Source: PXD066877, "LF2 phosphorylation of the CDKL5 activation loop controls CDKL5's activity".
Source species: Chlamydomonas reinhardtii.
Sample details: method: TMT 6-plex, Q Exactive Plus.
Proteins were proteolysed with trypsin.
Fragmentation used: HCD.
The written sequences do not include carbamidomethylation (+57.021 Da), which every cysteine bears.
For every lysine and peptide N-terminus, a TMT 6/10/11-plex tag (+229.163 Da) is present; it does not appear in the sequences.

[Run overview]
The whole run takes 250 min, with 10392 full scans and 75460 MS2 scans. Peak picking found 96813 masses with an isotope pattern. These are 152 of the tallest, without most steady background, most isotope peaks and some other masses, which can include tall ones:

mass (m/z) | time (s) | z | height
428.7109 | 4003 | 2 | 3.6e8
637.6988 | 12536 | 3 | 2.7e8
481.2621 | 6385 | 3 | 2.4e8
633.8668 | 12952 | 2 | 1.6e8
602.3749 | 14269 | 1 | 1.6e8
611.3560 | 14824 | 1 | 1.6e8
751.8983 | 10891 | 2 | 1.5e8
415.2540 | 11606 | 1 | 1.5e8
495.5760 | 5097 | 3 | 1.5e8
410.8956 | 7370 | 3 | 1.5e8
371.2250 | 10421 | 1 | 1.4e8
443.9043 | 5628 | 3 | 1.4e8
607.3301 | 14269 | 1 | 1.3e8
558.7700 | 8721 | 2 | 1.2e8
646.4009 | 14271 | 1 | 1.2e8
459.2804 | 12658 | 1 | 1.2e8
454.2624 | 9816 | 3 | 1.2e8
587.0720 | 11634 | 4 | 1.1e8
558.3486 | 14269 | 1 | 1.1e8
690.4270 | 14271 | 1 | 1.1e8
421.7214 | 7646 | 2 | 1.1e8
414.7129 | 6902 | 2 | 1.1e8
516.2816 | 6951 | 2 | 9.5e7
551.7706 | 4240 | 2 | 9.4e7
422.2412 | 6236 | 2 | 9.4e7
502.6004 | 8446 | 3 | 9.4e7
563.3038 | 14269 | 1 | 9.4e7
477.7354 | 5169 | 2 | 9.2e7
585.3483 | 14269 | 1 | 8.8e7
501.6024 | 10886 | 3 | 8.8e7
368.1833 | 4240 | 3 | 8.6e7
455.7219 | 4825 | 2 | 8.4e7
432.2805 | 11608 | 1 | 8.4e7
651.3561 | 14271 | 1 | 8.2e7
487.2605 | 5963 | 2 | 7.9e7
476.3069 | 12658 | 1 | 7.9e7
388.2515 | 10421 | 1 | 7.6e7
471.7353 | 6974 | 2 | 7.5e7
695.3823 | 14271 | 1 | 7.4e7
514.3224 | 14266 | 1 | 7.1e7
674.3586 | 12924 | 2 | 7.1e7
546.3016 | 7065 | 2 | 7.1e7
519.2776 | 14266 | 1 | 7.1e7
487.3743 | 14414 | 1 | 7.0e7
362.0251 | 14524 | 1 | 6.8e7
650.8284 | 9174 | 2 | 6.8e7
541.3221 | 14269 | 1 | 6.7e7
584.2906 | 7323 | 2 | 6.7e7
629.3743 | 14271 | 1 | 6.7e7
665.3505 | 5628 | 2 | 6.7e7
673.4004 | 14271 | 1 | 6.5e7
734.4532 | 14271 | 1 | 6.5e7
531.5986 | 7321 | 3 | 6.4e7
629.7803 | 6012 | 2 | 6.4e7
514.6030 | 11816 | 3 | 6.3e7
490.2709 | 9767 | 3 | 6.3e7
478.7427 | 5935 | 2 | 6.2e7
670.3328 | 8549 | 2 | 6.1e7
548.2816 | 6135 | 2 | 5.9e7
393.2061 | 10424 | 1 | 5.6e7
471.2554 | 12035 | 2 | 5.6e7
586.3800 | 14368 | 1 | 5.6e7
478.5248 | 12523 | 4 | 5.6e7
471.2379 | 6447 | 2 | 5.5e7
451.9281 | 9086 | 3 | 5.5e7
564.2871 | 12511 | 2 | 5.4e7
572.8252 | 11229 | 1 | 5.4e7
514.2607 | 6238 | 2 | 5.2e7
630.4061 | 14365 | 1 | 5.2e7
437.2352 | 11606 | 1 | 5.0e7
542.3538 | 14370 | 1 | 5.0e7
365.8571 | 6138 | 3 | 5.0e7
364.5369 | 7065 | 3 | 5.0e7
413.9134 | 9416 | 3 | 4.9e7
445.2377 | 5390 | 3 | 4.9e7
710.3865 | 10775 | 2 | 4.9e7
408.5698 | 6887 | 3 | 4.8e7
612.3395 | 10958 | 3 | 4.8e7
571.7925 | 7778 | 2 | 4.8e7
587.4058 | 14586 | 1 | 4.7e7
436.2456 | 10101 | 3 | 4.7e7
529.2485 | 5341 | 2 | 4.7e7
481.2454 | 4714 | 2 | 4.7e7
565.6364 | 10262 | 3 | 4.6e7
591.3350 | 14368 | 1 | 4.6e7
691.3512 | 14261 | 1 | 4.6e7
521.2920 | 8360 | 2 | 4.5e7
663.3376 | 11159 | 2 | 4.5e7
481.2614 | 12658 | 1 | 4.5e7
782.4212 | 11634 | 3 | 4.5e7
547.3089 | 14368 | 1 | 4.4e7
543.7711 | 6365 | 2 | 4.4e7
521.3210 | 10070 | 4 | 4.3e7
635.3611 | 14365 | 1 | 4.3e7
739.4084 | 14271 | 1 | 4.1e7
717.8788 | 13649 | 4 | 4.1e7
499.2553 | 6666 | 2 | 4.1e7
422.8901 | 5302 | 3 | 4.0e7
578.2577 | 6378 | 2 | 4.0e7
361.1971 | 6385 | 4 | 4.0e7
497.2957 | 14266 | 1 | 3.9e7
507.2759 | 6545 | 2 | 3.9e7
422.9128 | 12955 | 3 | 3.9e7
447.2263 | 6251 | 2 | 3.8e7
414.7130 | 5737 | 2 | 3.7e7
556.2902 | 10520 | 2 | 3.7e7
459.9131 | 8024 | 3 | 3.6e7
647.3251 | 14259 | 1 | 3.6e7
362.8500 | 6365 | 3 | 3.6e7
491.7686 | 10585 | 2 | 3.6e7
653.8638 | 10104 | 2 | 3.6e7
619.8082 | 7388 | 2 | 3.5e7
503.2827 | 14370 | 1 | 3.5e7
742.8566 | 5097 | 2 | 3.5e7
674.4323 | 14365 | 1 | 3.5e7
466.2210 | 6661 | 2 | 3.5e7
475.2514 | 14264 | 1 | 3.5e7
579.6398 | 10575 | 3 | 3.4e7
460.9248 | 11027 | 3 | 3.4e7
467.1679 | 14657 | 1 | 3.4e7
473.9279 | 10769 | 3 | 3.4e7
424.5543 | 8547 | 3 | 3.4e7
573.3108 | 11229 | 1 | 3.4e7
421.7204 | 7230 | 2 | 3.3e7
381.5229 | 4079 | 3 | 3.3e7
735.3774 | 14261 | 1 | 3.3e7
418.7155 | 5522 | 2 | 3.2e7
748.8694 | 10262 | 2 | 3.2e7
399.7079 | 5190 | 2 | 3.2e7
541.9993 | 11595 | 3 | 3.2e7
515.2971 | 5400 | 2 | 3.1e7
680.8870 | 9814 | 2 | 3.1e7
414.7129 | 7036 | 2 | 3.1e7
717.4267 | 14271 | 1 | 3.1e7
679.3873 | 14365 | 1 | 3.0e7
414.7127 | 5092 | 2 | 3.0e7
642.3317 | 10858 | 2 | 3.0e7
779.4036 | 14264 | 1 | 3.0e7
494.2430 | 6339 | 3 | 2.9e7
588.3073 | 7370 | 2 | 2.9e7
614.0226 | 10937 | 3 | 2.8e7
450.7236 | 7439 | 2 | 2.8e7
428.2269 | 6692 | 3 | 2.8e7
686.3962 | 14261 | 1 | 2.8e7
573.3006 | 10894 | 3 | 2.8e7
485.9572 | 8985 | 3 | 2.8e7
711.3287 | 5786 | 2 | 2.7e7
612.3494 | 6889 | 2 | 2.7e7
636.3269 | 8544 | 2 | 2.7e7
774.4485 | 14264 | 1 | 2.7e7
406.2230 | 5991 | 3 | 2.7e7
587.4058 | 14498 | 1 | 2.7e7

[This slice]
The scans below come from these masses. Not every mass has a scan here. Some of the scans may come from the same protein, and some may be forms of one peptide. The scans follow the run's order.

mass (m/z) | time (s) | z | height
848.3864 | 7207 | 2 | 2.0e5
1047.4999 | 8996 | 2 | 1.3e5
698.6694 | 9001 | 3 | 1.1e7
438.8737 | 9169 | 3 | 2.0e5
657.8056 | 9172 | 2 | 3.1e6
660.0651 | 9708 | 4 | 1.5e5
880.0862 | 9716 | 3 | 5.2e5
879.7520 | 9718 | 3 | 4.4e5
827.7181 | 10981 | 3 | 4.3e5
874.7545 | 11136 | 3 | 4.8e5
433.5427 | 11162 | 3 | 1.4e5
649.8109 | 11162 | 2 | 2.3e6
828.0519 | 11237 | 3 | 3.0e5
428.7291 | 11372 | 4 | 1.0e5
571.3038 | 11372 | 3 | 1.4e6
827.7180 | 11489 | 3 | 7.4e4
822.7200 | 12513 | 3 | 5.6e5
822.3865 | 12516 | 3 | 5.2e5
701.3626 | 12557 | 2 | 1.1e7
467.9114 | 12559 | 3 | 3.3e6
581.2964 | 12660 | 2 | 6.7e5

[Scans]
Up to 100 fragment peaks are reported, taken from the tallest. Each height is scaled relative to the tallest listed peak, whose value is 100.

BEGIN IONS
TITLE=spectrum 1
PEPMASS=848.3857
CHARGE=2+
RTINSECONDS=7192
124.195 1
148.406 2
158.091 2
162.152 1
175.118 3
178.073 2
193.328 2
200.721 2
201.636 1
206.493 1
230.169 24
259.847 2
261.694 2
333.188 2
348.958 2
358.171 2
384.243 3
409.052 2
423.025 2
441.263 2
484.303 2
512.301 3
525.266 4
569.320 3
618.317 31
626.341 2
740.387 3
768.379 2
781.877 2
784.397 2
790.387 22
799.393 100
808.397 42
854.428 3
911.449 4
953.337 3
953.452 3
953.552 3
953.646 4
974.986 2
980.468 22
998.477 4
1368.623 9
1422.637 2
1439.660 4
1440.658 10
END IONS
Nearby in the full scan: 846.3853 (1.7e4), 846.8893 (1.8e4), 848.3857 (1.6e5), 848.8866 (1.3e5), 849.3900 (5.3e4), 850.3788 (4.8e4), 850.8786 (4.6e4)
Annotated peaks: y1-NH3+ at 158.09 | y1+ at 175.12 | whole tag at 230.17 | y3+ at 333.19 | b2+ at 384.24 | b3+ at 441.26 | a4+ at 484.30 | b4+ at 512.30 | b5+ at 569.32 | y6+ at 618.32 | b6+ at 626.34 | b8+ at 740.39 | parent-H3PO4++ at 799.39 | b10+ at 854.43 | b11+ at 911.45 | b12-H3PO4+ at 980.47
Peptide call: PGGAGGGGGGGS(+79.97)PSTTGR 90%
Protein: Spermatogenesis-associated protein 17 (CHLRE_11g482300v5, A0A2K3D8V0)

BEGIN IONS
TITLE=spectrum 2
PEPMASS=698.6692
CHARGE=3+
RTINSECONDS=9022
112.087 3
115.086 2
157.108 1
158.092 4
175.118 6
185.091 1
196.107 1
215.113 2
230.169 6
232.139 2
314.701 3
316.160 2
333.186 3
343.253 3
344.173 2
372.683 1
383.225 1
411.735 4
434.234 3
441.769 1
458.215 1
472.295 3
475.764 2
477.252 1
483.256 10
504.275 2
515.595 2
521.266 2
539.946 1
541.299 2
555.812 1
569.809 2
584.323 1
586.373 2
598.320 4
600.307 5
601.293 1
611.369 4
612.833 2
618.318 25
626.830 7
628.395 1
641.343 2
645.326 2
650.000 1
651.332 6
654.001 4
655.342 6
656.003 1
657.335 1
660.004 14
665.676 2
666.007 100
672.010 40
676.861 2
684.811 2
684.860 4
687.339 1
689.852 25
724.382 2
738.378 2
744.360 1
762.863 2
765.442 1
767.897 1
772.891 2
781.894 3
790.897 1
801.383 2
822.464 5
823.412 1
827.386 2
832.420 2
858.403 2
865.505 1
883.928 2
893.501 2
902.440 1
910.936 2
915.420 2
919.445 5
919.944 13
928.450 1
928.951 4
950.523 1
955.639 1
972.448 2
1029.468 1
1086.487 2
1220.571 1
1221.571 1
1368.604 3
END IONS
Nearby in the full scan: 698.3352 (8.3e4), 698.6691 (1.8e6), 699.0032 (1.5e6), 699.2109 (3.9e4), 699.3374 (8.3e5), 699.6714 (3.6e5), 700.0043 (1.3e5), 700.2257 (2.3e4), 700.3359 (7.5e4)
Relative to scan 1, the neutral mass is about 398.23 Da heavier. The peaks in common include scan 1's y1+, y3+ and y6+.
Annotated peaks: imm(R-NH3) at 112.09 | y1-H2O+ at 157.11 | y1-NH3+ at 158.09 | y1+ at 175.12 | PS internal at 185.09 | y2-NH3+ at 215.11 | whole tag at 230.17 | y2+ at 232.14 | b3++ at 314.70 | y3-NH3+ at 316.16 | y3+ at 333.19 | b1+ at 343.25 | y7-H3PO4++ at 344.17 | y8-H3PO4++ at 372.68 | b5-NH3++ at 383.23 | b6-NH3++ at 411.74 | y4+ at 434.23 | y11-H3PO4++ at 458.22 | b2+ at 472.30 | b8-NH3++ at 475.76 | b9-NH3++ at 504.28 | y5+ at 521.27 | b10++ at 541.30 | b11++ at 569.81 | b12++ at 598.32 | y6-H2O+ at 600.31 | y6-NH3+ at 601.29 | b3-NH3+ at 611.37 | y6+ at 618.32 | b13++ at 626.83 | b3+ at 628.40 | b14++ at 655.34 | parent-H3PO4+++ at 666.01 | y18-H3PO4++ at 684.81 | y7-H3PO4+ at 687.34 | b15-H3PO4++ at 689.85 | b16-H3PO4++ at 738.38 | y8-H3PO4+ at 744.36 | y19-H3PO4++ at 762.86 | b5-NH3+ at 765.44 | b17-H3PO4++ at 781.89 | y9-H3PO4+ at 801.38 | b6-NH3+ at 822.46 | y20-H3PO4++ at 827.39 | b18-H3PO4++ at 832.42 | y10-H3PO4+ at 858.40 | b7-NH3+ at 893.50 | y11-H3PO4+ at 915.42 | b8-NH3+ at 950.52 | y12-H3PO4+ at 972.45 | y13-H3PO4+ at 1029.47 | y14-H3PO4+ at 1086.49
Peptide call: LERPGGAGGGGGGGS(+79.97)PSTTGR 99%
Protein: Spermatogenesis-associated protein 17 (CHLRE_11g482300v5, A0A2K3D8V0)

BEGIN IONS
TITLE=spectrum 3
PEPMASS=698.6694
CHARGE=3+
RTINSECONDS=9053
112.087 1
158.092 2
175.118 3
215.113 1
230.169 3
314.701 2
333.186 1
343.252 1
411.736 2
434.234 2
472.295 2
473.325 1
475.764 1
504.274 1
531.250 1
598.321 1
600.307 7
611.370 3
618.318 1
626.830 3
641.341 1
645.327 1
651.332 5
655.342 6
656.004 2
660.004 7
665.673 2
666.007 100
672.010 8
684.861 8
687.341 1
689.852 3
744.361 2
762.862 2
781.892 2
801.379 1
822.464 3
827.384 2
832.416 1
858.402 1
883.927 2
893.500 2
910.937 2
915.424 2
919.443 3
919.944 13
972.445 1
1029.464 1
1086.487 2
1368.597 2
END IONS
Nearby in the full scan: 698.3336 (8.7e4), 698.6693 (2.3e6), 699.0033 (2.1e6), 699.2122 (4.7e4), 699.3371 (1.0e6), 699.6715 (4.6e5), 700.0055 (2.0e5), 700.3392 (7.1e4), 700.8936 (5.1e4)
Same precursor as scan 2. Recurring here: that scan's b3++, b12++, b13++, b14++, y1+, y3+, y4+ and y6+.
Annotated peaks: imm(R-NH3) at 112.09 | y1-NH3+ at 158.09 | y1+ at 175.12 | y2-NH3+ at 215.11 | whole tag at 230.17 | b3++ at 314.70 | y3+ at 333.19 | b1+ at 343.25 | b6-NH3++ at 411.74 | y4+ at 434.23 | b2+ at 472.30 | b8-NH3++ at 475.76 | b9-NH3++ at 504.27 | b12++ at 598.32 | y6-H2O+ at 600.31 | b3-NH3+ at 611.37 | y6+ at 618.32 | b13++ at 626.83 | b14++ at 655.34 | parent-H3PO4+++ at 666.01 | y7-H3PO4+ at 687.34 | b15-H3PO4++ at 689.85 | y8-H3PO4+ at 744.36 | y19-H3PO4++ at 762.86 | b17-H3PO4++ at 781.89 | y9-H3PO4+ at 801.38 | b6-NH3+ at 822.46 | y20-H3PO4++ at 827.38 | b18-H3PO4++ at 832.42 | y10-H3PO4+ at 858.40 | b7-NH3+ at 893.50 | y11-H3PO4+ at 915.42 | y12-H3PO4+ at 972.45 | y13-H3PO4+ at 1029.46 | y14-H3PO4+ at 1086.49
Peptide call: LERPGGAGGGGGGGS(+79.97)PSTTGR 98%
Protein: Spermatogenesis-associated protein 17 (CHLRE_11g482300v5, A0A2K3D8V0)

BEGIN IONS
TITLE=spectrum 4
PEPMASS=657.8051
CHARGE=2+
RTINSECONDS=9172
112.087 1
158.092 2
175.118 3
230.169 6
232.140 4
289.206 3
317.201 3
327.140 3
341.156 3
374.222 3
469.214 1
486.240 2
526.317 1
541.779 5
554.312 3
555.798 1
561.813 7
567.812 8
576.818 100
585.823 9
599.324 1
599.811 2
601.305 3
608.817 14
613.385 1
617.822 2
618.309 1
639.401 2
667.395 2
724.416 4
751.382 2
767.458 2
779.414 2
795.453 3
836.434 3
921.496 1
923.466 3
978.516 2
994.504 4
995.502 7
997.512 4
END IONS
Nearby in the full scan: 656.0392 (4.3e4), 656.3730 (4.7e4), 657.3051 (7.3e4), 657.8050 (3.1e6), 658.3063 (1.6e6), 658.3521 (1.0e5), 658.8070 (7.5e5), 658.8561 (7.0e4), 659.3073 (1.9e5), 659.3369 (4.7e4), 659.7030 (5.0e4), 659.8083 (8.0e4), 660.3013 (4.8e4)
Annotated peaks: imm(R-NH3) at 112.09 | y1-NH3+ at 158.09 | y1+ at 175.12 | whole tag at 230.17 | y2+ at 232.14 | a1+ at 289.21 | b1+ at 317.20 | b2+ at 374.22 | y6-H3PO4+ at 486.24 | b4-CH4SO+ at 554.31 | y7-H3PO4+ at 599.32 | parent-H3PO4++ at 608.82 | b4+ at 618.31 | b5-CH4SO+ at 667.40 | b6-CH4SO+ at 724.42 | b7-CH4SO+ at 795.45
Peptide call: SGPM(+15.99)LGAGS(+79.97)GR 99%
Protein: Spermatogenesis-associated protein 17 (CHLRE_11g482300v5, A0A2K3D8V0)

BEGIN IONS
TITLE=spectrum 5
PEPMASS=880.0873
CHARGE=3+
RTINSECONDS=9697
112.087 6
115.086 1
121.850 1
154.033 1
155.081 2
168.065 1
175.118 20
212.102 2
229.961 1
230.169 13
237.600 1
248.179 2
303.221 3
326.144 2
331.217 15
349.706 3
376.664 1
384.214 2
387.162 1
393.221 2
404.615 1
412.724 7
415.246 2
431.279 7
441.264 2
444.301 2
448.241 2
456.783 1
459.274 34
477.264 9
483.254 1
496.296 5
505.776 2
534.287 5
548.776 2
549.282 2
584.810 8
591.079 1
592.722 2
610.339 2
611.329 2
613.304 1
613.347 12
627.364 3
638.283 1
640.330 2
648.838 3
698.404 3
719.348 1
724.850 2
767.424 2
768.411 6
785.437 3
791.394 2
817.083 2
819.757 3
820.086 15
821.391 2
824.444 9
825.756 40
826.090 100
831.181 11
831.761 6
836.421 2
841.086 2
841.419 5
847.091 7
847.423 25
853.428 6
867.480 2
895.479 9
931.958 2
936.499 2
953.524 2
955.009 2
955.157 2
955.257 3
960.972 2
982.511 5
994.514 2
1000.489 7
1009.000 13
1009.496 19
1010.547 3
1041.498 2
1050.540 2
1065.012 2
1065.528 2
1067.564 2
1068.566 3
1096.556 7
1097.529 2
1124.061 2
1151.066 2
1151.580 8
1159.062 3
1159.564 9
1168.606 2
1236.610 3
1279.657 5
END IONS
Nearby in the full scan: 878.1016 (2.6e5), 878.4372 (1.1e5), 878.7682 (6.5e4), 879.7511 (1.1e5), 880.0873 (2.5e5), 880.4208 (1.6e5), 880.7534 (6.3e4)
Annotated peaks: imm(R-NH3) at 112.09 | y1+ at 175.12 | GPG internal at 212.10 | whole tag at 230.17 | a1+ at 303.22 | b1+ at 331.22 | y7-H3PO4++ at 349.71 | y8-H3PO4++ at 393.22 | a2+ at 431.28 | b2-H2O+ at 441.26 | y3+ at 444.30 | b2+ at 459.27 | y10-H3PO4++ at 477.26 | y11-H3PO4++ at 505.78 | y12-H3PO4++ at 534.29 | y13-H3PO4++ at 584.81 | b4+ at 613.35 | y6-H3PO4+ at 627.36 | y15-H3PO4++ at 648.84 | y7-H3PO4+ at 698.40 | b6+ at 767.42 | y8-H3PO4+ at 785.44 | b7+ at 824.44 | parent-H3PO4+++ at 847.09 | parent-H3PO4+++ 13C at 847.42 | a8+ at 867.48 | b8+ at 895.48 | y10-H3PO4+ at 953.52 | b9+ at 982.51 | y11-H3PO4+ at 1010.55 | y12-H3PO4+ at 1067.56 | a11+ at 1068.57 | b11+ at 1096.56 | y13-H3PO4+ at 1168.61 | b13-CH4SO+ at 1236.61
Peptide call: TQPGPGGASGGM(+15.99)GATGGPASAGGS(+79.97)LRR via the M+1 peak 95%
Protein: Spermatogenesis-associated protein 17 (CHLRE_11g482300v5, A0A2K3D8V0)

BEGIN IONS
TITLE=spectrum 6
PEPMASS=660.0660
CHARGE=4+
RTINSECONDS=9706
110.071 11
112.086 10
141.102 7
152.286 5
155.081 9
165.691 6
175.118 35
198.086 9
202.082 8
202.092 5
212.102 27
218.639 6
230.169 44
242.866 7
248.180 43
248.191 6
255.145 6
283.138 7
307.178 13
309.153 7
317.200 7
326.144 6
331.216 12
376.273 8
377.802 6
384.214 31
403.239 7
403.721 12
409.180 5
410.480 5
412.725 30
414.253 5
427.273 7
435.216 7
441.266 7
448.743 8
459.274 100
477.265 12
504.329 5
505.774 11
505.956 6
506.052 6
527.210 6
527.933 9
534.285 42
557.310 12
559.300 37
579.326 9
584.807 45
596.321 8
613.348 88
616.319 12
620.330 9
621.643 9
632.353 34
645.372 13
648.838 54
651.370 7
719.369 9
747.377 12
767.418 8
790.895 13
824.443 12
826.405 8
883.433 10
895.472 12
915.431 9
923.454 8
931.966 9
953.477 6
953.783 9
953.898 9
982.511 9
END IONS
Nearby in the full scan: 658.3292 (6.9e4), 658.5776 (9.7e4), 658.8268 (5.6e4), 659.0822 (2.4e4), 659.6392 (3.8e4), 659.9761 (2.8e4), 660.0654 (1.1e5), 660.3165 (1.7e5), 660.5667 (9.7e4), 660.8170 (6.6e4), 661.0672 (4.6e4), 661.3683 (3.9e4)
Annotated peaks: imm(R-NH3) at 112.09 | PG internal at 155.08 | y1+ at 175.12 | SGG internal at 202.08 | GPG internal at 212.10 | whole tag at 230.17 | QPG internal at 283.14 | PGPG internal at 309.15 | b1+ at 331.22 | y3-NH3+ at 427.27 | b2-H2O+ at 441.27 | b2+ at 459.27 | y10-H3PO4++ at 477.27 | y11-H3PO4++ at 505.77 | y12-H3PO4++ at 534.29 | y13-H3PO4++ at 584.81 | b4-NH3+ at 596.32 | b4+ at 613.35 | y14-H3PO4++ at 620.33 | y6+ at 645.37 | y15-H3PO4++ at 648.84 | b6+ at 767.42 | b7+ at 824.44 | b8+ at 895.47 | y22-H3PO4++ at 915.43 | b9+ at 982.51
Peptide call: TQPGPGGASGGM(+15.99)GATGGPAS(+79.97)AGGSLRR 90% or TQPGPGGASGGM(+15.99)GATGGPASAGGS(+79.97)LRR 10%
Protein: Spermatogenesis-associated protein 17 (CHLRE_11g482300v5, A0A2K3D8V0)

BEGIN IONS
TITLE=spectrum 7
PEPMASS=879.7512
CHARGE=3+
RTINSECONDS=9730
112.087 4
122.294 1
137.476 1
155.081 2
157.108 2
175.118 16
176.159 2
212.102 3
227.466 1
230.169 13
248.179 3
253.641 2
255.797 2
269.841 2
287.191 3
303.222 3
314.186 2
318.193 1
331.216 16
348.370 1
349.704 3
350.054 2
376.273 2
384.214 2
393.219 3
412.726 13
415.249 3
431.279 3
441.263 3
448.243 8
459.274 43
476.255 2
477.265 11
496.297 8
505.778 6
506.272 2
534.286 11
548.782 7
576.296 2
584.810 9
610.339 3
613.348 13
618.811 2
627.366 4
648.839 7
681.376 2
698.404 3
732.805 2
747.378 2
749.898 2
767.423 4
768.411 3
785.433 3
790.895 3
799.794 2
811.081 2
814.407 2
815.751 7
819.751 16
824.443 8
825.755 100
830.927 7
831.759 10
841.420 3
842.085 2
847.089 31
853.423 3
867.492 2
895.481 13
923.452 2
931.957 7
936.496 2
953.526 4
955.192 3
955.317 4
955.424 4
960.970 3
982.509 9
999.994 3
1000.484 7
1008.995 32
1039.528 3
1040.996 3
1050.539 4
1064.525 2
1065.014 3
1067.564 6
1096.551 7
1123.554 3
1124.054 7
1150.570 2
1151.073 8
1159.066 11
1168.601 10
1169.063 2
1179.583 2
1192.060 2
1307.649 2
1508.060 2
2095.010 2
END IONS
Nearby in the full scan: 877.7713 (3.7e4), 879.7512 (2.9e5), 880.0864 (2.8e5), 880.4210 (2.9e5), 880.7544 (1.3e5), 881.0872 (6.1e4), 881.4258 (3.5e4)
The same neutral mass as scan 6, in a different charge state and at about the same time. A modification may sit on another residue here, which would move the fragments between the two sites. The peaks in common include scan 6's b1+, b2+, b4+, b6+, b7+, b8+, b9+ and y1+.
Annotated peaks: imm(R-NH3) at 112.09 | PG internal at 155.08 | y1-H2O+ at 157.11 | y1+ at 175.12 | GPG internal at 212.10 | whole tag at 230.17 | a1+ at 303.22 | y6-H3PO4++ at 314.19 | b1+ at 331.22 | y7-H3PO4++ at 349.70 | y8-H3PO4++ at 393.22 | a2+ at 431.28 | b2-H2O+ at 441.26 | b2+ at 459.27 | y10-H3PO4++ at 477.27 | y11-H3PO4++ at 505.78 | y12-H3PO4++ at 534.29 | y13-H3PO4++ at 584.81 | b4+ at 613.35 | y6-H3PO4+ at 627.37 | y15-H3PO4++ at 648.84 | y7-H3PO4+ at 698.40 | b6+ at 767.42 | y8-H3PO4+ at 785.43 | b7+ at 824.44 | parent-H3PO4+++ at 847.09 | b8+ at 895.48 | y10-H3PO4+ at 953.53 | y22-H2O++ at 955.42 | b9+ at 982.51 | b10+ at 1039.53 | y25-H3PO4++ at 1041.00 | y12-H3PO4+ at 1067.56 | b11+ at 1096.55 | y13-H3PO4+ at 1168.60 | b12-CH4SO+ at 1179.58 | b14-CH4SO+ at 1307.65
Peptide call: TQPGPGGASGGM(+15.99)GATGGPASAGGS(+79.97)LRR 98%
Protein: Spermatogenesis-associated protein 17 (CHLRE_11g482300v5, A0A2K3D8V0)

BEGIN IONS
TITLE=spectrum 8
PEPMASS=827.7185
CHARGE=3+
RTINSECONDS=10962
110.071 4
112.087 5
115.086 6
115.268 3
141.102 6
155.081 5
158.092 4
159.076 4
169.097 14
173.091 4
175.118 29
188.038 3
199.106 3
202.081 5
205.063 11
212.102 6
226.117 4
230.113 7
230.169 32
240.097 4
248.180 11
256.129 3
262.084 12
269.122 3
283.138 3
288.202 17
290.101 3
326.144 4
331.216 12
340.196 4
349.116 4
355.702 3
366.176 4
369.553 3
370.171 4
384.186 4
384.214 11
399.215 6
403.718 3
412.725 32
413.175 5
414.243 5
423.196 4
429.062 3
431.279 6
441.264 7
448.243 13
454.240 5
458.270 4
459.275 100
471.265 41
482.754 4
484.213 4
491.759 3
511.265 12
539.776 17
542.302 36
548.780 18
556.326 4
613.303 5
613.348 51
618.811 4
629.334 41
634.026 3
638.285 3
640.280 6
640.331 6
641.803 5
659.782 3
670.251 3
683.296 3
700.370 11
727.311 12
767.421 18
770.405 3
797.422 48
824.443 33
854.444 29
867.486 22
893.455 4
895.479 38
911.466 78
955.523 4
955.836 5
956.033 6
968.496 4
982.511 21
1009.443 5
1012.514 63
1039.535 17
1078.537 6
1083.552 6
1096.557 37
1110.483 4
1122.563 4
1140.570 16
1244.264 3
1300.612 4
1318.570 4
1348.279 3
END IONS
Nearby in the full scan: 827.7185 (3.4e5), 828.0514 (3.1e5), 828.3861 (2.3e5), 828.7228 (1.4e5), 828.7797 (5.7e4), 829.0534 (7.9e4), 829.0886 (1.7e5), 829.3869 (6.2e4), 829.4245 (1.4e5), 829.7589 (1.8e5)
Compared with scan 7, the neutral mass is about 156.10 Da lighter. Shared peaks include that scan's b4+, b6+, b7+, b8+, b9+, b10+, b11+ and y1+.
Annotated peaks: imm(R-NH3) at 112.09 | PA-CO internal at 141.10 | PG internal at 155.08 | y1-NH3+ at 158.09 | AS internal at 159.08 | PA internal at 169.10 | AT internal at 173.09 | y1+ at 175.12 | SGG internal at 202.08 | GM(+15.99) internal at 205.06 | GPG internal at 212.10 | QP internal at 226.12 | GAT internal at 230.11 | whole tag at 230.17 | PAS internal at 256.13 | GGM(+15.99) internal at 262.08 | GPGG internal at 269.12 | QPG internal at 283.14 | y2+ at 288.20 | b1+ at 331.22 | SGGM(+15.99) internal at 349.12 | PGPGG internal at 366.18 | PGGAS internal at 370.17 | PASAG internal at 384.19 | y9-H3PO4++ at 399.22 | y4-H3PO4+ at 414.24 | a2+ at 431.28 | b2-H2O+ at 441.26 | b2+ at 459.28 | y5-H3PO4+ at 471.27 | y6-H3PO4+ at 542.30 | b3+ at 556.33 | b4+ at 613.35 | y7-H3PO4+ at 629.33 | y6+ at 640.28 | y8-H3PO4+ at 700.37 | y7+ at 727.31 | b6+ at 767.42 | y9-H3PO4+ at 797.42 | b7+ at 824.44 | y10-H3PO4+ at 854.44 | a8+ at 867.49 | b8+ at 895.48 | y11-H3PO4+ at 911.47 | b9+ at 982.51 | y11+ at 1009.44 | y12-H3PO4+ at 1012.51 | b10+ at 1039.54 | b11-H2O+ at 1078.54 | y13-H3PO4+ at 1083.55 | b11+ at 1096.56 | y12+ at 1110.48 | y14-H3PO4+ at 1140.57 | b13+ at 1300.61
Peptide call: TQPGPGGASGGM(+15.99)GATGGPASAGGS(+79.97)LR 99%
Protein: Spermatogenesis-associated protein 17 (CHLRE_11g482300v5, A0A2K3D8V0)

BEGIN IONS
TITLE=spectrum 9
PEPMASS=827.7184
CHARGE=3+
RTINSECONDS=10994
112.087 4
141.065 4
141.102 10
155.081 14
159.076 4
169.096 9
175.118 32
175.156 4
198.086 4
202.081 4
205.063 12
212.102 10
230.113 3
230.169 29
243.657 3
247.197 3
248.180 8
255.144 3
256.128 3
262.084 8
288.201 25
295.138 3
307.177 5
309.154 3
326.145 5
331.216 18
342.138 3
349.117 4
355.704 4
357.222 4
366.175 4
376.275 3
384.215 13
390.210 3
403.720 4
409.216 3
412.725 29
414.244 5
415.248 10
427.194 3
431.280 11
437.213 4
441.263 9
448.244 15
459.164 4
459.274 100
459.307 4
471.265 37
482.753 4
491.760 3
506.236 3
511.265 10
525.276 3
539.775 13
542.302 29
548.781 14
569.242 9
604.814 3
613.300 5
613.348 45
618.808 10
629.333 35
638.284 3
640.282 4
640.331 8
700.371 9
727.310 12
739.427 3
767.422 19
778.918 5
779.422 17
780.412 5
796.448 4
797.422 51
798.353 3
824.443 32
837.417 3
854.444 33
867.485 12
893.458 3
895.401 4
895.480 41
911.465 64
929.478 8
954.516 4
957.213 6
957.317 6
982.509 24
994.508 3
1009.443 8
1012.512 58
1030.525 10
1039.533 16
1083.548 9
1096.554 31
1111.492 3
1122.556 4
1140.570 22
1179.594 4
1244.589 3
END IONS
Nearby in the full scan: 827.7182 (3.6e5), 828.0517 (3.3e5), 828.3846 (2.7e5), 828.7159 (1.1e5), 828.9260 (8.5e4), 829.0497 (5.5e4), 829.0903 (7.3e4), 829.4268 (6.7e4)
The same precursor as scan 8. Shared peaks include that scan's b9+, b10+, b11+, y1+, y2+, y6+, y7+ and y11+.
Annotated peaks: imm(R-NH3) at 112.09 | AS-H2O internal at 141.07 | PA-CO internal at 141.10 | PG internal at 155.08 | AS internal at 159.08 | PA internal at 169.10 | y1+ at 175.12 | SGG internal at 202.08 | GM(+15.99) internal at 205.06 | GPG internal at 212.10 | GAT internal at 230.11 | whole tag at 230.17 | PAS internal at 256.13 | GGM(+15.99) internal at 262.08 | y2+ at 288.20 | PGPG internal at 309.15 | b1+ at 331.22 | SGGM(+15.99) internal at 349.12 | y3-H3PO4+ at 357.22 | PGPGG internal at 366.18 | y4-H3PO4+ at 414.24 | PGGASG internal at 427.19 | a2+ at 431.28 | PGPGGA internal at 437.21 | b2-H2O+ at 441.26 | b2+ at 459.27 | y5-H3PO4+ at 471.27 | y6-H3PO4+ at 542.30 | y5+ at 569.24 | b4+ at 613.35 | y7-H3PO4+ at 629.33 | y6+ at 640.28 | y8-H3PO4+ at 700.37 | y7+ at 727.31 | a6+ at 739.43 | b6+ at 767.42 | a7+ at 796.45 | y9-H3PO4+ at 797.42 | y8+ at 798.35 | b7+ at 824.44 | y10-H3PO4+ at 854.44 | a8+ at 867.49 | y9+ at 895.40 | b8+ at 895.48 | y11-H3PO4+ at 911.47 | a9+ at 954.52 | b9+ at 982.51 | y11+ at 1009.44 | y12-H3PO4+ at 1012.51 | b10+ at 1039.53 | y13-H3PO4+ at 1083.55 | b11+ at 1096.55 | y14-H3PO4+ at 1140.57 | b12-CH4SO+ at 1179.59
Peptide call: TQPGPGGASGGM(+15.99)GATGGPASAGGS(+79.97)LR 99%
Protein: Spermatogenesis-associated protein 17 (CHLRE_11g482300v5, A0A2K3D8V0)

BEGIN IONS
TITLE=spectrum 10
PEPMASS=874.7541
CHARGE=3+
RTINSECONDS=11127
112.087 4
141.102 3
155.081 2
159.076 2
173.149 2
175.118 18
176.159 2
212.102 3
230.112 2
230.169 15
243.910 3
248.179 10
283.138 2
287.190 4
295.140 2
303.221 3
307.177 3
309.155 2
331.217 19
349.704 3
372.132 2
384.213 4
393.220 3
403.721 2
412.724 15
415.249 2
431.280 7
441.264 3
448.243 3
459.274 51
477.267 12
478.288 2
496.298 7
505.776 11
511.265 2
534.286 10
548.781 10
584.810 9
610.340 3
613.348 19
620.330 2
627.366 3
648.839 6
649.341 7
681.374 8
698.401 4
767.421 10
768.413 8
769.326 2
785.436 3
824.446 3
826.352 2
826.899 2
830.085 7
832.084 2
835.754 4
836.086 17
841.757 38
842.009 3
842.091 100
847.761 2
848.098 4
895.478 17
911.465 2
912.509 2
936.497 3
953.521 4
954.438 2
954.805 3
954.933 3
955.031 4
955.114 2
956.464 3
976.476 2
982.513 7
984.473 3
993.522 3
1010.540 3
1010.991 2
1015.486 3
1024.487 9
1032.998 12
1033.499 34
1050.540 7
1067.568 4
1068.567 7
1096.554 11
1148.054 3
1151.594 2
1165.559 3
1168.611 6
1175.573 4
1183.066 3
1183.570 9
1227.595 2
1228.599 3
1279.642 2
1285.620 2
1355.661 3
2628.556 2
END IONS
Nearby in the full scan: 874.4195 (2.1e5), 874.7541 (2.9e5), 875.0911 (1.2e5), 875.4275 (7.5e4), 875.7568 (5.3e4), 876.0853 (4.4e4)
Annotated peaks: imm(R-NH3) at 112.09 | PG internal at 155.08 | AS internal at 159.08 | y1+ at 175.12 | GPG internal at 212.10 | GAT internal at 230.11 | whole tag at 230.17 | QPG internal at 283.14 | a1+ at 303.22 | PGPG internal at 309.16 | b1+ at 331.22 | y7-H3PO4++ at 349.70 | y8-H3PO4++ at 393.22 | a2+ at 431.28 | b2-H2O+ at 441.26 | b2+ at 459.27 | y10-H3PO4++ at 477.27 | y11-H3PO4++ at 505.78 | y12-H3PO4++ at 534.29 | y13-H3PO4++ at 584.81 | b4+ at 613.35 | y14-H3PO4++ at 620.33 | y6-H3PO4+ at 627.37 | y15-H3PO4++ at 648.84 | y15-H3PO4++ 13C at 649.34 | y7-H3PO4+ at 698.40 | b6+ at 767.42 | y8-H3PO4+ at 785.44 | b7+ at 824.45 | parent-H3PO4+++ at 841.76 | parent-H3PO4+++ 13C at 842.09 | b8+ at 895.48 | y10-H3PO4+ at 953.52 | y9+ at 954.44 | b9+ at 982.51 | y24-H3PO4++ at 984.47 | y11-H3PO4+ at 1010.54 | y25-H3PO4++ at 1033.00 | y10-H2O+ at 1033.50 | y12-H3PO4+ at 1067.57 | a11+ at 1068.57 | b11+ at 1096.55 | y13-H3PO4+ at 1168.61 | b12+ at 1227.60 | b12+ 13C at 1228.60 | b14+ at 1355.66
Peptide call: TQPGPGGASGGMGATGGPASAGGS(+79.97)LRR via the M+1 peak 98%
Protein: Spermatogenesis-associated protein 17 (CHLRE_11g482300v5, A0A2K3D8V0)

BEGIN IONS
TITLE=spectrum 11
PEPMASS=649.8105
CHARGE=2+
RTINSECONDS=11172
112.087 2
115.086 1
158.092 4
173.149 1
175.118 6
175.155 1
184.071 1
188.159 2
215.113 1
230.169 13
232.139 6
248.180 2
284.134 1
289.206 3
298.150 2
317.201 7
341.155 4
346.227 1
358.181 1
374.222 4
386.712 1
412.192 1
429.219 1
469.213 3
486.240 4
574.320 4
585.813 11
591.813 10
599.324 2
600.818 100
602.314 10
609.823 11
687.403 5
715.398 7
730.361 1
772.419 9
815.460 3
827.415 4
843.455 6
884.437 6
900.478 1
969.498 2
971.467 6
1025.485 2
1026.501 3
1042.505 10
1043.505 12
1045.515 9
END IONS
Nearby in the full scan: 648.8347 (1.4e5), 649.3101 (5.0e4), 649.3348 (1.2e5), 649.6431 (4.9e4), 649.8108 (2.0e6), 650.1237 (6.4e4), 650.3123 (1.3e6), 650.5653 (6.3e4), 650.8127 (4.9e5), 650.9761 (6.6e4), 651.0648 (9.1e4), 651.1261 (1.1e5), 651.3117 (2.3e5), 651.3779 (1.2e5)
Relative to scan 4, the neutral mass is about 15.99 Da lighter. Recurring here: that scan's b1+, b2+, y1+ and y2+. Shifted by that mass: that scan's b4+ to 602.31.
Annotated peaks: imm(R-NH3) at 112.09 | y1-NH3+ at 158.09 | y1+ at 175.12 | y2-NH3+ at 215.11 | whole tag at 230.17 | y2+ at 232.14 | a1+ at 289.21 | b1+ at 317.20 | a2+ at 346.23 | y4-H3PO4+ at 358.18 | b2+ at 374.22 | y5-H3PO4+ at 429.22 | y6-H3PO4+ at 486.24 | a4+ at 574.32 | y7-H3PO4+ at 599.32 | parent-H3PO4++ at 600.82 | b4+ at 602.31 | a5+ at 687.40 | b5+ at 715.40 | y8-H3PO4+ at 730.36 | b6+ at 772.42 | a7+ at 815.46 | y9-H3PO4+ at 827.42 | b7+ at 843.46 | y10-H3PO4+ at 884.44 | b8+ at 900.48 | b9-H3PO4+ at 969.50
Peptide call: SGPMLGAGS(+79.97)GR 99%
Protein: Spermatogenesis-associated protein 17 (CHLRE_11g482300v5, A0A2K3D8V0)

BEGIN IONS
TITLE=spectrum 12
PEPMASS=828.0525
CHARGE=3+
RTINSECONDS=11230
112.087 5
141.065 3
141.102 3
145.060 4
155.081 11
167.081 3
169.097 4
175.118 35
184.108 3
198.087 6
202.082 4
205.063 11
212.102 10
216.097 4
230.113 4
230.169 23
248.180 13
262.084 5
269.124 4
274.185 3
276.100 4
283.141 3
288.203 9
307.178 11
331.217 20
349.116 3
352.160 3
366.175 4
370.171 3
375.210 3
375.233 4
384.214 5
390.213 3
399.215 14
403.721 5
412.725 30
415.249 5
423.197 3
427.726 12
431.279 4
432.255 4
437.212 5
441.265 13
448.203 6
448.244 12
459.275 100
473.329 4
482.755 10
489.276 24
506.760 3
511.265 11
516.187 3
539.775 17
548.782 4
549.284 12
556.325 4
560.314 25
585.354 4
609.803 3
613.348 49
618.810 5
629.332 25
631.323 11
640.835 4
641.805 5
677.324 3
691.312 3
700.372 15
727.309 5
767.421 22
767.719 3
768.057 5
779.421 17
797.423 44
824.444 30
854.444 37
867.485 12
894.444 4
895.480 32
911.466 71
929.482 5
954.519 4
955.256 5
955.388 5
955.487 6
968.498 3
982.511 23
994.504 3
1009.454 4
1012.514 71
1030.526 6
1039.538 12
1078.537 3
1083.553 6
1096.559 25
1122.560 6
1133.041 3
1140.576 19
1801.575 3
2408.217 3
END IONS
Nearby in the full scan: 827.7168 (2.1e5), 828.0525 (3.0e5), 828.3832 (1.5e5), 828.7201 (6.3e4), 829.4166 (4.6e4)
Annotated peaks: imm(R-NH3) at 112.09 | PA-CO internal at 141.10 | SG internal at 145.06 | PG internal at 155.08 | PA internal at 169.10 | y1+ at 175.12 | GAS-H2O internal at 198.09 | SGG internal at 202.08 | GM(+15.99) internal at 205.06 | GPG internal at 212.10 | GAS internal at 216.10 | GAT internal at 230.11 | whole tag at 230.17 | GGM(+15.99) internal at 262.08 | GPGG internal at 269.12 | M(+15.99)GA internal at 276.10 | QPG internal at 283.14 | y2+ at 288.20 | b1+ at 331.22 | SGGM(+15.99) internal at 349.12 | PGPGG internal at 366.18 | PGGAS internal at 370.17 | y3+ at 375.23 | y9-H3PO4++ at 399.22 | y10-H3PO4++ at 427.73 | a2+ at 431.28 | y4+ at 432.26 | PGPGGA internal at 437.21 | b2-H2O+ at 441.27 | y9++ at 448.20 | b2+ at 459.28 | y5+ at 489.28 | y12-H3PO4++ at 506.76 | b3+ at 556.33 | y6+ at 560.31 | a4+ at 585.35 | b4+ at 613.35 | y7-H3PO4+ at 629.33 | y8-H3PO4+ at 700.37 | y7+ at 727.31 | b6+ at 767.42 | y9-H3PO4+ at 797.42 | b7+ at 824.44 | y10-H3PO4+ at 854.44 | a8+ at 867.49 | b8+ at 895.48 | y11-H3PO4+ at 911.47 | a9+ at 954.52 | b9+ at 982.51 | y12-H3PO4+ at 1012.51 | b10+ at 1039.54 | b11-H2O+ at 1078.54 | y13-H3PO4+ at 1083.55 | b11+ at 1096.56 | y14-H3PO4+ at 1140.58
Peptide call: TQPGPGGASGGM(+15.99)GATGGPAS(+79.97)AGGSLR via the M+1 peak 99%
Protein: Spermatogenesis-associated protein 17 (CHLRE_11g482300v5, A0A2K3D8V0)

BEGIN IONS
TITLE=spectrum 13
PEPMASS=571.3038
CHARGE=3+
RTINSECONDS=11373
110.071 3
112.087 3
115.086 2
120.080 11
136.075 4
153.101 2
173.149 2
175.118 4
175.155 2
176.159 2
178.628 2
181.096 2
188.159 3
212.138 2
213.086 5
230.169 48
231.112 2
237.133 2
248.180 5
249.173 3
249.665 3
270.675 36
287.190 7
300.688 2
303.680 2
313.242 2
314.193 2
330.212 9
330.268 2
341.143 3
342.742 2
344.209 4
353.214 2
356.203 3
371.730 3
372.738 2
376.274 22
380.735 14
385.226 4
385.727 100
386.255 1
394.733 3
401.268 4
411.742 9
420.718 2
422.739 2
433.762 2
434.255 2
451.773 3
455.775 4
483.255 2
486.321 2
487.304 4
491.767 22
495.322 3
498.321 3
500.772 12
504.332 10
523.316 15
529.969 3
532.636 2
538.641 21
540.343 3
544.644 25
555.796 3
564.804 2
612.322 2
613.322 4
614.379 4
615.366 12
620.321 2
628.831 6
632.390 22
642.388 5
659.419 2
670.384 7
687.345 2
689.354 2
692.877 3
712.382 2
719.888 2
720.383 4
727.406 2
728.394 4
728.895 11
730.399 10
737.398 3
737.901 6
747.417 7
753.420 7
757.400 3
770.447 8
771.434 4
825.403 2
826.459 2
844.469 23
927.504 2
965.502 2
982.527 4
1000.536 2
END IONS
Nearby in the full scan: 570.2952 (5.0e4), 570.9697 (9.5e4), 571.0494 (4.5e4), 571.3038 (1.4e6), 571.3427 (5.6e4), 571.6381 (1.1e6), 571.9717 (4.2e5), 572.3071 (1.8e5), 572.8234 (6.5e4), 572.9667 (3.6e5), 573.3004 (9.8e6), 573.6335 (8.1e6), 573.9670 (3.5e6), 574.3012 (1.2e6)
Annotated peaks: imm(R-NH3) at 112.09 | imm(F) at 120.08 | PD internal at 213.09 | whole tag at 230.17 | b3++ at 270.68 | b1+ at 287.19 | PDQ internal at 341.14 | b4++ at 344.21 | y1+ at 376.27 | b5-H3PO4++ at 385.73 | y5++ at 422.74 | b6-H3PO4++ at 434.26 | y2-H2O+ at 486.32 | y2-NH3+ at 487.30 | b7-H3PO4++ at 491.77 | y2+ at 504.33 | b3-NH3+ at 523.32 | parent-H3PO4+++ at 538.64 | b3+ at 540.34 | b8-H3PO4++ at 555.80 | y3-H2O+ at 614.38 | y3-NH3+ at 615.37 | y3+ at 632.39 | b4-NH3+ at 670.38 | y4+ at 747.42 | b5-H3PO4+ at 770.45 | y5-H2O+ at 826.46 | y5+ at 844.47 | y6-H3PO4+ at 927.50 | b7-H3PO4+ at 982.53
Peptide call: GPRFT(+79.97)PDQQK 99%
Protein: Spermatogenesis-associated protein 17 (CHLRE_11g482300v5, A0A2K3D8V0)

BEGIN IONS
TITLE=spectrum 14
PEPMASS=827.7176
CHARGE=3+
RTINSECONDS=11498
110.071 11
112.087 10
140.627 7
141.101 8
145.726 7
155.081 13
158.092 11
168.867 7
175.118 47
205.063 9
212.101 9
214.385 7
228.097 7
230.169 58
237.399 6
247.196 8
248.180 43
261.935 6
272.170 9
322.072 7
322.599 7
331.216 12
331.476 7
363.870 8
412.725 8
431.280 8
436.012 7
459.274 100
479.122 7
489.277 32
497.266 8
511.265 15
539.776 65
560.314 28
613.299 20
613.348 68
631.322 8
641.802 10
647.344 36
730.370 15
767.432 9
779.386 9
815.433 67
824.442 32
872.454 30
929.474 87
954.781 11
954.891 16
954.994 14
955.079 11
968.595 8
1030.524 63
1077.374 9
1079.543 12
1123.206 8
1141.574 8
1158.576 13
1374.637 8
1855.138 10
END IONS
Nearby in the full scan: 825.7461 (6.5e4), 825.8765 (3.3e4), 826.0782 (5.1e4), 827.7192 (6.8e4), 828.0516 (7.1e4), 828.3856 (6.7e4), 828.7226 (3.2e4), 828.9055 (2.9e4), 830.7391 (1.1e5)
The same precursor as scan 9, but 8 min later. A modification may sit on another residue here, which would move the fragments between the two sites. The peaks in common include scan 9's b1+, b2+, b4+, b7+ and y1+.
Annotated peaks: imm(R-NH3) at 112.09 | PG internal at 155.08 | y1-NH3+ at 158.09 | y1+ at 175.12 | GM(+15.99) internal at 205.06 | GPG internal at 212.10 | whole tag at 230.17 | b1+ at 331.22 | a2+ at 431.28 | b2+ at 459.27 | y5+ at 489.28 | y6+ at 560.31 | b4+ at 613.35 | y7+ at 647.34 | y9+ at 815.43 | b7+ at 824.44 | y10+ at 872.45 | y11+ at 929.47 | y23-NH3++ at 954.89 | y12+ at 1030.52 | y14+ at 1158.58
Peptide call: TQPGPGGAS(+79.97)GGM(+15.99)GATGGPASAGGSLR 99%
Protein: Spermatogenesis-associated protein 17 (CHLRE_11g482300v5, A0A2K3D8V0)

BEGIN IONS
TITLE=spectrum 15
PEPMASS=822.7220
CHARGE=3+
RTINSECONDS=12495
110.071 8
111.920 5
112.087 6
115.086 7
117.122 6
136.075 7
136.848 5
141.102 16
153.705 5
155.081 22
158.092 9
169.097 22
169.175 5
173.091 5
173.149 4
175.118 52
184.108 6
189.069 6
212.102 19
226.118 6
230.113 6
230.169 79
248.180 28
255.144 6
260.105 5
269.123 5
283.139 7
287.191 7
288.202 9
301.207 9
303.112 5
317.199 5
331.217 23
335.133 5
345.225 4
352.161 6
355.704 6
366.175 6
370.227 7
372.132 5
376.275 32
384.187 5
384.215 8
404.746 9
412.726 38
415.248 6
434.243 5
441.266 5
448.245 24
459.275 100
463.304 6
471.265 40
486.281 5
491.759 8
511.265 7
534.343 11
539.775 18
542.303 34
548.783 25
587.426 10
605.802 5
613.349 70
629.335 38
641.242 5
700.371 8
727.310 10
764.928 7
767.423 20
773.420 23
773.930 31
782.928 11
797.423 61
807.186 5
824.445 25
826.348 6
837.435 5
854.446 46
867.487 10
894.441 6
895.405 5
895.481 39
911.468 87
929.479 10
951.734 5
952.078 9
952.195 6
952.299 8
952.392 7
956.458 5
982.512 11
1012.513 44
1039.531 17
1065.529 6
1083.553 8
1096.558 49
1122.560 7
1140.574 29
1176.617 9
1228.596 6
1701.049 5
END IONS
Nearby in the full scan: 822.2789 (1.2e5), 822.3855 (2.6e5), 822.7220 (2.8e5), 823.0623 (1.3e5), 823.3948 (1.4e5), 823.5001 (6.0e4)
Annotated peaks: imm(R-NH3) at 112.09 | PA-CO internal at 141.10 | PG internal at 155.08 | y1-NH3+ at 158.09 | PA internal at 169.10 | AT internal at 173.09 | y1+ at 175.12 | GM internal at 189.07 | GPG internal at 212.10 | QP internal at 226.12 | GAT internal at 230.11 | whole tag at 230.17 | MGA internal at 260.11 | GPGG internal at 269.12 | QPG internal at 283.14 | y2+ at 288.20 | GGMG internal at 303.11 | b1+ at 331.22 | PGPGG internal at 366.18 | PASAG internal at 384.19 | b2-H2O+ at 441.27 | b2+ at 459.28 | y5-H3PO4+ at 471.27 | y6-H3PO4+ at 542.30 | b4+ at 613.35 | y7-H3PO4+ at 629.34 | y8-H3PO4+ at 700.37 | y7+ at 727.31 | b6+ at 767.42 | y9-H3PO4+ at 797.42 | b7+ at 824.45 | y10-H3PO4+ at 854.45 | a8+ at 867.49 | y9+ at 895.41 | b8+ at 895.48 | y11-H3PO4+ at 911.47 | b9+ at 982.51 | y12-H3PO4+ at 1012.51 | b10+ at 1039.53 | y13-H3PO4+ at 1083.55 | b11+ at 1096.56 | y14-H3PO4+ at 1140.57
Peptide call: TQPGPGGASGGMGATGGPASAGGS(+79.97)LR via the M+1 peak 99%
Protein: Spermatogenesis-associated protein 17 (CHLRE_11g482300v5, A0A2K3D8V0)

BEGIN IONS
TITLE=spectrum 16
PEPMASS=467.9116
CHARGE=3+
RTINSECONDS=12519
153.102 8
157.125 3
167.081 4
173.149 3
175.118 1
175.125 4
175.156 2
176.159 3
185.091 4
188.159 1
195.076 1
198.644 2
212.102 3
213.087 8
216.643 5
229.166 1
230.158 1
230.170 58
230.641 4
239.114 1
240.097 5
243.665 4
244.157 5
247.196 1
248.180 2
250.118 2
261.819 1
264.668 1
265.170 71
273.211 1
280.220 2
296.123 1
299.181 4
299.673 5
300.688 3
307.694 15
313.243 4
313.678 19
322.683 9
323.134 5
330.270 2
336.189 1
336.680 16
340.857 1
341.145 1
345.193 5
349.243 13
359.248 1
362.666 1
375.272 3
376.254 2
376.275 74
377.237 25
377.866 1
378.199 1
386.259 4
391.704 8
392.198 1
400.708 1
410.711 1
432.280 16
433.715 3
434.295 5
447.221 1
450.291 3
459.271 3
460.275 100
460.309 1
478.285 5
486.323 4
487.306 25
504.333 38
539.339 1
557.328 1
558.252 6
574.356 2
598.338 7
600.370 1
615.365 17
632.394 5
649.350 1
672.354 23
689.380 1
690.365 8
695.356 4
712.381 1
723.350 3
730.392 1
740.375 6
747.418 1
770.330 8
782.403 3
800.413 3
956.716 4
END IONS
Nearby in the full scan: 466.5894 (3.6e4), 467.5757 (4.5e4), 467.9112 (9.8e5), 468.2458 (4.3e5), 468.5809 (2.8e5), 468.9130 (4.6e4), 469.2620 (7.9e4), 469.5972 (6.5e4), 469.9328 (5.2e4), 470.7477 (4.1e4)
Relative to scan 13, this peptide measures about 310.18 Da lighter. Recurring here: that scan's y1+, y2+, y3+ and y4+.
Annotated peaks: PD-CO internal at 185.09 | PD internal at 213.09 | whole tag at 230.17 | y2-NH3++ at 244.16 | PDQ internal at 341.15 | a1+ at 349.24 | y1-NH3+ at 359.25 | y1+ at 376.28 | b1+ at 377.24 | b2-H3PO4+ at 460.28 | y2-H2O+ at 486.32 | y2-NH3+ at 487.31 | y2+ at 504.33 | b3-H3PO4+ at 557.33 | b2+ at 558.25 | y3-NH3+ at 615.37 | y3+ at 632.39 | b4-H3PO4+ at 672.35 | y4-NH3+ at 730.39 | y4+ at 747.42 | b4+ at 770.33 | b5-H3PO4+ at 800.41
Peptide call: FT(+79.97)PDQQK 99%
Protein: Spermatogenesis-associated protein 17 (CHLRE_11g482300v5, A0A2K3D8V0)

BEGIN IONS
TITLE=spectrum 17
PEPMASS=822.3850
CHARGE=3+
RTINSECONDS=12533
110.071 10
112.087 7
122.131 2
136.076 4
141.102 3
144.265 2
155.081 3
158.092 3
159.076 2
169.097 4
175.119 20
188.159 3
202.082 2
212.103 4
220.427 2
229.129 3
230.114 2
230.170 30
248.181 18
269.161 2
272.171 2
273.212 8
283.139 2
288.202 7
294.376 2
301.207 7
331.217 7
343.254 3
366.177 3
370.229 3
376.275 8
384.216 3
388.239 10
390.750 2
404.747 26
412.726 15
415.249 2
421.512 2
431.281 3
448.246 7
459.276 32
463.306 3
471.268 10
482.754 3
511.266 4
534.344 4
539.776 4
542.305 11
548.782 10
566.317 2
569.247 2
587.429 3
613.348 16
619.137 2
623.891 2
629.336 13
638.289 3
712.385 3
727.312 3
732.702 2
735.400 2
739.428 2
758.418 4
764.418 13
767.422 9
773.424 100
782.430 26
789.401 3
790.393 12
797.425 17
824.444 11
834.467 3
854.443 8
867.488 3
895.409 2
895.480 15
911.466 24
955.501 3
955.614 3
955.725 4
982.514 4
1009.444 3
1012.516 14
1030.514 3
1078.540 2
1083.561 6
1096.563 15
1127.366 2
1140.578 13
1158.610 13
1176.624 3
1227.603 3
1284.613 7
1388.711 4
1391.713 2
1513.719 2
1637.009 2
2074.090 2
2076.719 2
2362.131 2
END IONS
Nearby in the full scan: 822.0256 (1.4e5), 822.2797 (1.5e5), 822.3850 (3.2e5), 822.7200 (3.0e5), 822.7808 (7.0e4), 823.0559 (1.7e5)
Against scan 14, the neutral mass is about 16.00 Da lighter. Recurring here: scan 14's b1+, b2+, b4+, b7+ and y1+.
Annotated peaks: imm(R-NH3) at 112.09 | y1-NH3+ at 158.09 | y1+ at 175.12 | SGG internal at 202.08 | GPG internal at 212.10 | GAT internal at 230.11 | whole tag at 230.17 | QPG internal at 283.14 | y2+ at 288.20 | b1+ at 331.22 | PGPGG internal at 366.18 | a2+ at 431.28 | b2+ at 459.28 | y5-H3PO4+ at 471.27 | y6-H3PO4+ at 542.31 | y5+ at 569.25 | b4+ at 613.35 | y7-H3PO4+ at 629.34 | y7+ at 727.31 | a6+ at 739.43 | b6+ at 767.42 | y9-H3PO4+ at 797.43 | b7+ at 824.44 | y10-H3PO4+ at 854.44 | a8+ at 867.49 | y9+ at 895.41 | b8+ at 895.48 | y11-H3PO4+ at 911.47 | b9+ at 982.51 | y11+ at 1009.44 | y12-H3PO4+ at 1012.52 | b11-H2O+ at 1078.54 | y13-H3PO4+ at 1083.56 | b11+ at 1096.56 | y14-H3PO4+ at 1140.58 | b12+ at 1227.60 | b13+ at 1284.61 | b16+ at 1513.72
Peptide call: TQPGPGGASGGMGATGGPASAGGS(+79.97)LR 99%
Protein: Spermatogenesis-associated protein 17 (CHLRE_11g482300v5, A0A2K3D8V0)

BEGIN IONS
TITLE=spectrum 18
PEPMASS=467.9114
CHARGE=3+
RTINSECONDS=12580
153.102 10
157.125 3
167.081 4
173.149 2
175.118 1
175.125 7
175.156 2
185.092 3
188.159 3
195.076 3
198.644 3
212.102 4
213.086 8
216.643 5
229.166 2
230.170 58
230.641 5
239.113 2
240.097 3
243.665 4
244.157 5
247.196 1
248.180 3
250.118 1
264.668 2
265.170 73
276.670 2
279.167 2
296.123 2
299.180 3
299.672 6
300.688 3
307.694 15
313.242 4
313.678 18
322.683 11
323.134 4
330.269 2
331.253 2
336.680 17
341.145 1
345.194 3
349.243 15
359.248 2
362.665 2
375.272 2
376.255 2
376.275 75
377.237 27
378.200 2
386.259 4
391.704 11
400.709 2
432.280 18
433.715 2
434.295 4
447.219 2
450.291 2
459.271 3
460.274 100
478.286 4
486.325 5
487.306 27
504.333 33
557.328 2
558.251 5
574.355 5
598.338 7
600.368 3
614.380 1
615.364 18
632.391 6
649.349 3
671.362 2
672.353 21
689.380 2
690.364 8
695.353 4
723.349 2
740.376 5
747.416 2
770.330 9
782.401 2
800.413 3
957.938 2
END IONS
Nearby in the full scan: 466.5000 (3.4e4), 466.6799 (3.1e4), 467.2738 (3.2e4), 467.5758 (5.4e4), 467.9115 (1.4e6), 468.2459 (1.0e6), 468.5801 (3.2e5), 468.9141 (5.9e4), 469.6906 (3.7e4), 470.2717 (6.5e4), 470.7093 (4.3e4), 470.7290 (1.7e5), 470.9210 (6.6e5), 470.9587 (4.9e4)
The same precursor as scan 16. Recurring here: scan 16's b1+, b2+, b4+, y1+, y2+, y3+ and y4+.
Annotated peaks: PD-CO internal at 185.09 | PD internal at 213.09 | whole tag at 230.17 | y2-NH3++ at 244.16 | PDQ internal at 341.15 | a1+ at 349.24 | y1-NH3+ at 359.25 | y1+ at 376.28 | b1+ at 377.24 | b2-H3PO4+ at 460.27 | y2-H2O+ at 486.33 | y2-NH3+ at 487.31 | y2+ at 504.33 | b3-H3PO4+ at 557.33 | b2+ at 558.25 | y3-H2O+ at 614.38 | y3-NH3+ at 615.36 | y3+ at 632.39 | b4-H3PO4+ at 672.35 | y4+ at 747.42 | b4+ at 770.33 | b5-H3PO4+ at 800.41
Peptide call: FT(+79.97)PDQQK 99%
Protein: Spermatogenesis-associated protein 17 (CHLRE_11g482300v5, A0A2K3D8V0)

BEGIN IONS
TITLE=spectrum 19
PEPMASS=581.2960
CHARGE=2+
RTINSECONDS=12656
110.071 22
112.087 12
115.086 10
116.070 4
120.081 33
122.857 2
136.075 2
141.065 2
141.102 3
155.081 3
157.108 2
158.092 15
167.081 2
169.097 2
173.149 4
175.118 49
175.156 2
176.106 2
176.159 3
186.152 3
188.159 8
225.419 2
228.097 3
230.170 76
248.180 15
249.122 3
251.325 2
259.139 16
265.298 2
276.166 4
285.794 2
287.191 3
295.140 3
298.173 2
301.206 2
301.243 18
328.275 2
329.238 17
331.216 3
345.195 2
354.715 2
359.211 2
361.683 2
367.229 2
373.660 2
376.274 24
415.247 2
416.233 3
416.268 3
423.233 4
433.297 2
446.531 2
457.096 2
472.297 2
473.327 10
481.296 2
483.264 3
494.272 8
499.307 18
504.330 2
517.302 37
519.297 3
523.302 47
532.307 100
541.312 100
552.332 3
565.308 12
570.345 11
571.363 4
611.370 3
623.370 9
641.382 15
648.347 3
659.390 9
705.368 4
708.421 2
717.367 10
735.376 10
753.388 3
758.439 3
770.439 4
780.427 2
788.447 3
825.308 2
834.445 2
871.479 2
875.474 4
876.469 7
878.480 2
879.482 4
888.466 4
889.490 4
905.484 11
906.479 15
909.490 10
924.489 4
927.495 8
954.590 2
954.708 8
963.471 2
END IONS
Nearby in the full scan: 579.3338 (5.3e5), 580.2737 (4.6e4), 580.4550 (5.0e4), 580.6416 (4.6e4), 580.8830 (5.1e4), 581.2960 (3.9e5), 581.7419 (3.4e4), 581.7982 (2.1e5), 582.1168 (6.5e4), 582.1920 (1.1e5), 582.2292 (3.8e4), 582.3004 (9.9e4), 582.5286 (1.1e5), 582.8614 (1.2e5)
Annotated peaks: imm(R-NH3) at 112.09 | imm(F) at 120.08 | y1-H2O+ at 157.11 | y1-NH3+ at 158.09 | y1+ at 175.12 | whole tag at 230.17 | y2-NH3+ at 259.14 | y2+ at 276.17 | a1+ at 301.24 | b1+ at 329.24 | b2+ at 416.27 | y3+ at 423.23 | y4+ at 494.27 | b3-H3PO4+ at 499.31 | parent-H3PO4++ at 532.31 | y5+ at 565.31 | b4-H3PO4+ at 570.35 | b5-H3PO4+ at 641.38 | y6-H3PO4+ at 648.35 | y7-H3PO4+ at 735.38 | b6-H3PO4+ at 788.45 | b7-H3PO4+ at 889.49
Peptide call: VST(+79.97)AAFTR 98%
Protein: Spermatogenesis-associated protein 17 (CHLRE_11g482300v5, A0A2K3D8V0)

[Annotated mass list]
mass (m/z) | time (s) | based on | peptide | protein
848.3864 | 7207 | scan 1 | PGGAGGGGGGGS(+79.97)PSTTGR | Spermatogenesis-associated protein 17 (A0A2K3D8V0)
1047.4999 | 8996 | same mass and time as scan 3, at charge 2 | LERPGGAGGGGGGGS(+79.97)PSTTGR | Spermatogenesis-associated protein 17 (A0A2K3D8V0)
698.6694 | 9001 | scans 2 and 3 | LERPGGAGGGGGGGS(+79.97)PSTTGR | Spermatogenesis-associated protein 17 (A0A2K3D8V0)
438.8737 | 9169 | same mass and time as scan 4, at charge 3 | SGPM(+15.99)LGAGS(+79.97)GR | Spermatogenesis-associated protein 17 (A0A2K3D8V0)
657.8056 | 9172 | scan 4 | SGPM(+15.99)LGAGS(+79.97)GR | Spermatogenesis-associated protein 17 (A0A2K3D8V0)
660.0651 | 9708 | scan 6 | TQPGPGGASGGM(+15.99)GATGGPAS(+79.97)AGGSLRR (site uncertain) | Spermatogenesis-associated protein 17 (A0A2K3D8V0)
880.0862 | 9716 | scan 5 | TQPGPGGASGGM(+15.99)GATGGPASAGGS(+79.97)LRR via the M+1 peak | Spermatogenesis-associated protein 17 (A0A2K3D8V0)
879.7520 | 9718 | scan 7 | TQPGPGGASGGM(+15.99)GATGGPASAGGS(+79.97)LRR | Spermatogenesis-associated protein 17 (A0A2K3D8V0)
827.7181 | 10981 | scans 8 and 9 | TQPGPGGASGGM(+15.99)GATGGPASAGGS(+79.97)LR | Spermatogenesis-associated protein 17 (A0A2K3D8V0)
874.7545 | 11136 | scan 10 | TQPGPGGASGGMGATGGPASAGGS(+79.97)LRR via the M+1 peak | Spermatogenesis-associated protein 17 (A0A2K3D8V0)
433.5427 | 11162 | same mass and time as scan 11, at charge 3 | SGPMLGAGS(+79.97)GR | Spermatogenesis-associated protein 17 (A0A2K3D8V0)
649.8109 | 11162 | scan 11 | SGPMLGAGS(+79.97)GR | Spermatogenesis-associated protein 17 (A0A2K3D8V0)
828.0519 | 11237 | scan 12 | TQPGPGGASGGM(+15.99)GATGGPAS(+79.97)AGGSLR via the M+1 peak | Spermatogenesis-associated protein 17 (A0A2K3D8V0)
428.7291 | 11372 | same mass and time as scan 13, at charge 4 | GPRFT(+79.97)PDQQK | Spermatogenesis-associated protein 17 (A0A2K3D8V0)
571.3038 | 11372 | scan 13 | GPRFT(+79.97)PDQQK | Spermatogenesis-associated protein 17 (A0A2K3D8V0)
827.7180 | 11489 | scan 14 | TQPGPGGAS(+79.97)GGM(+15.99)GATGGPASAGGSLR | Spermatogenesis-associated protein 17 (A0A2K3D8V0)
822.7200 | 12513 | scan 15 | TQPGPGGASGGMGATGGPASAGGS(+79.97)LR via the M+1 peak | Spermatogenesis-associated protein 17 (A0A2K3D8V0)
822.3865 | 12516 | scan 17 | TQPGPGGASGGMGATGGPASAGGS(+79.97)LR | Spermatogenesis-associated protein 17 (A0A2K3D8V0)
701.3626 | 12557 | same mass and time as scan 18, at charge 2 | FT(+79.97)PDQQK | Spermatogenesis-associated protein 17 (A0A2K3D8V0)
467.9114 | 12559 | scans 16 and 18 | FT(+79.97)PDQQK | Spermatogenesis-associated protein 17 (A0A2K3D8V0)
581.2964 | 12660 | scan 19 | VST(+79.97)AAFTR | Spermatogenesis-associated protein 17 (A0A2K3D8V0)

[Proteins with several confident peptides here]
- Scans 1, 2, 3, 4, 5, 6, 7, 8, 9, 10, 11, 12, 13, 14, 15, 16, 17, 18 and 19: 8 peptides of Spermatogenesis-associated protein 17 (CHLRE_11g482300v5, A0A2K3D8V0). These scans cover residues 231-262, 272-298 and 393-410 of its 427 residues.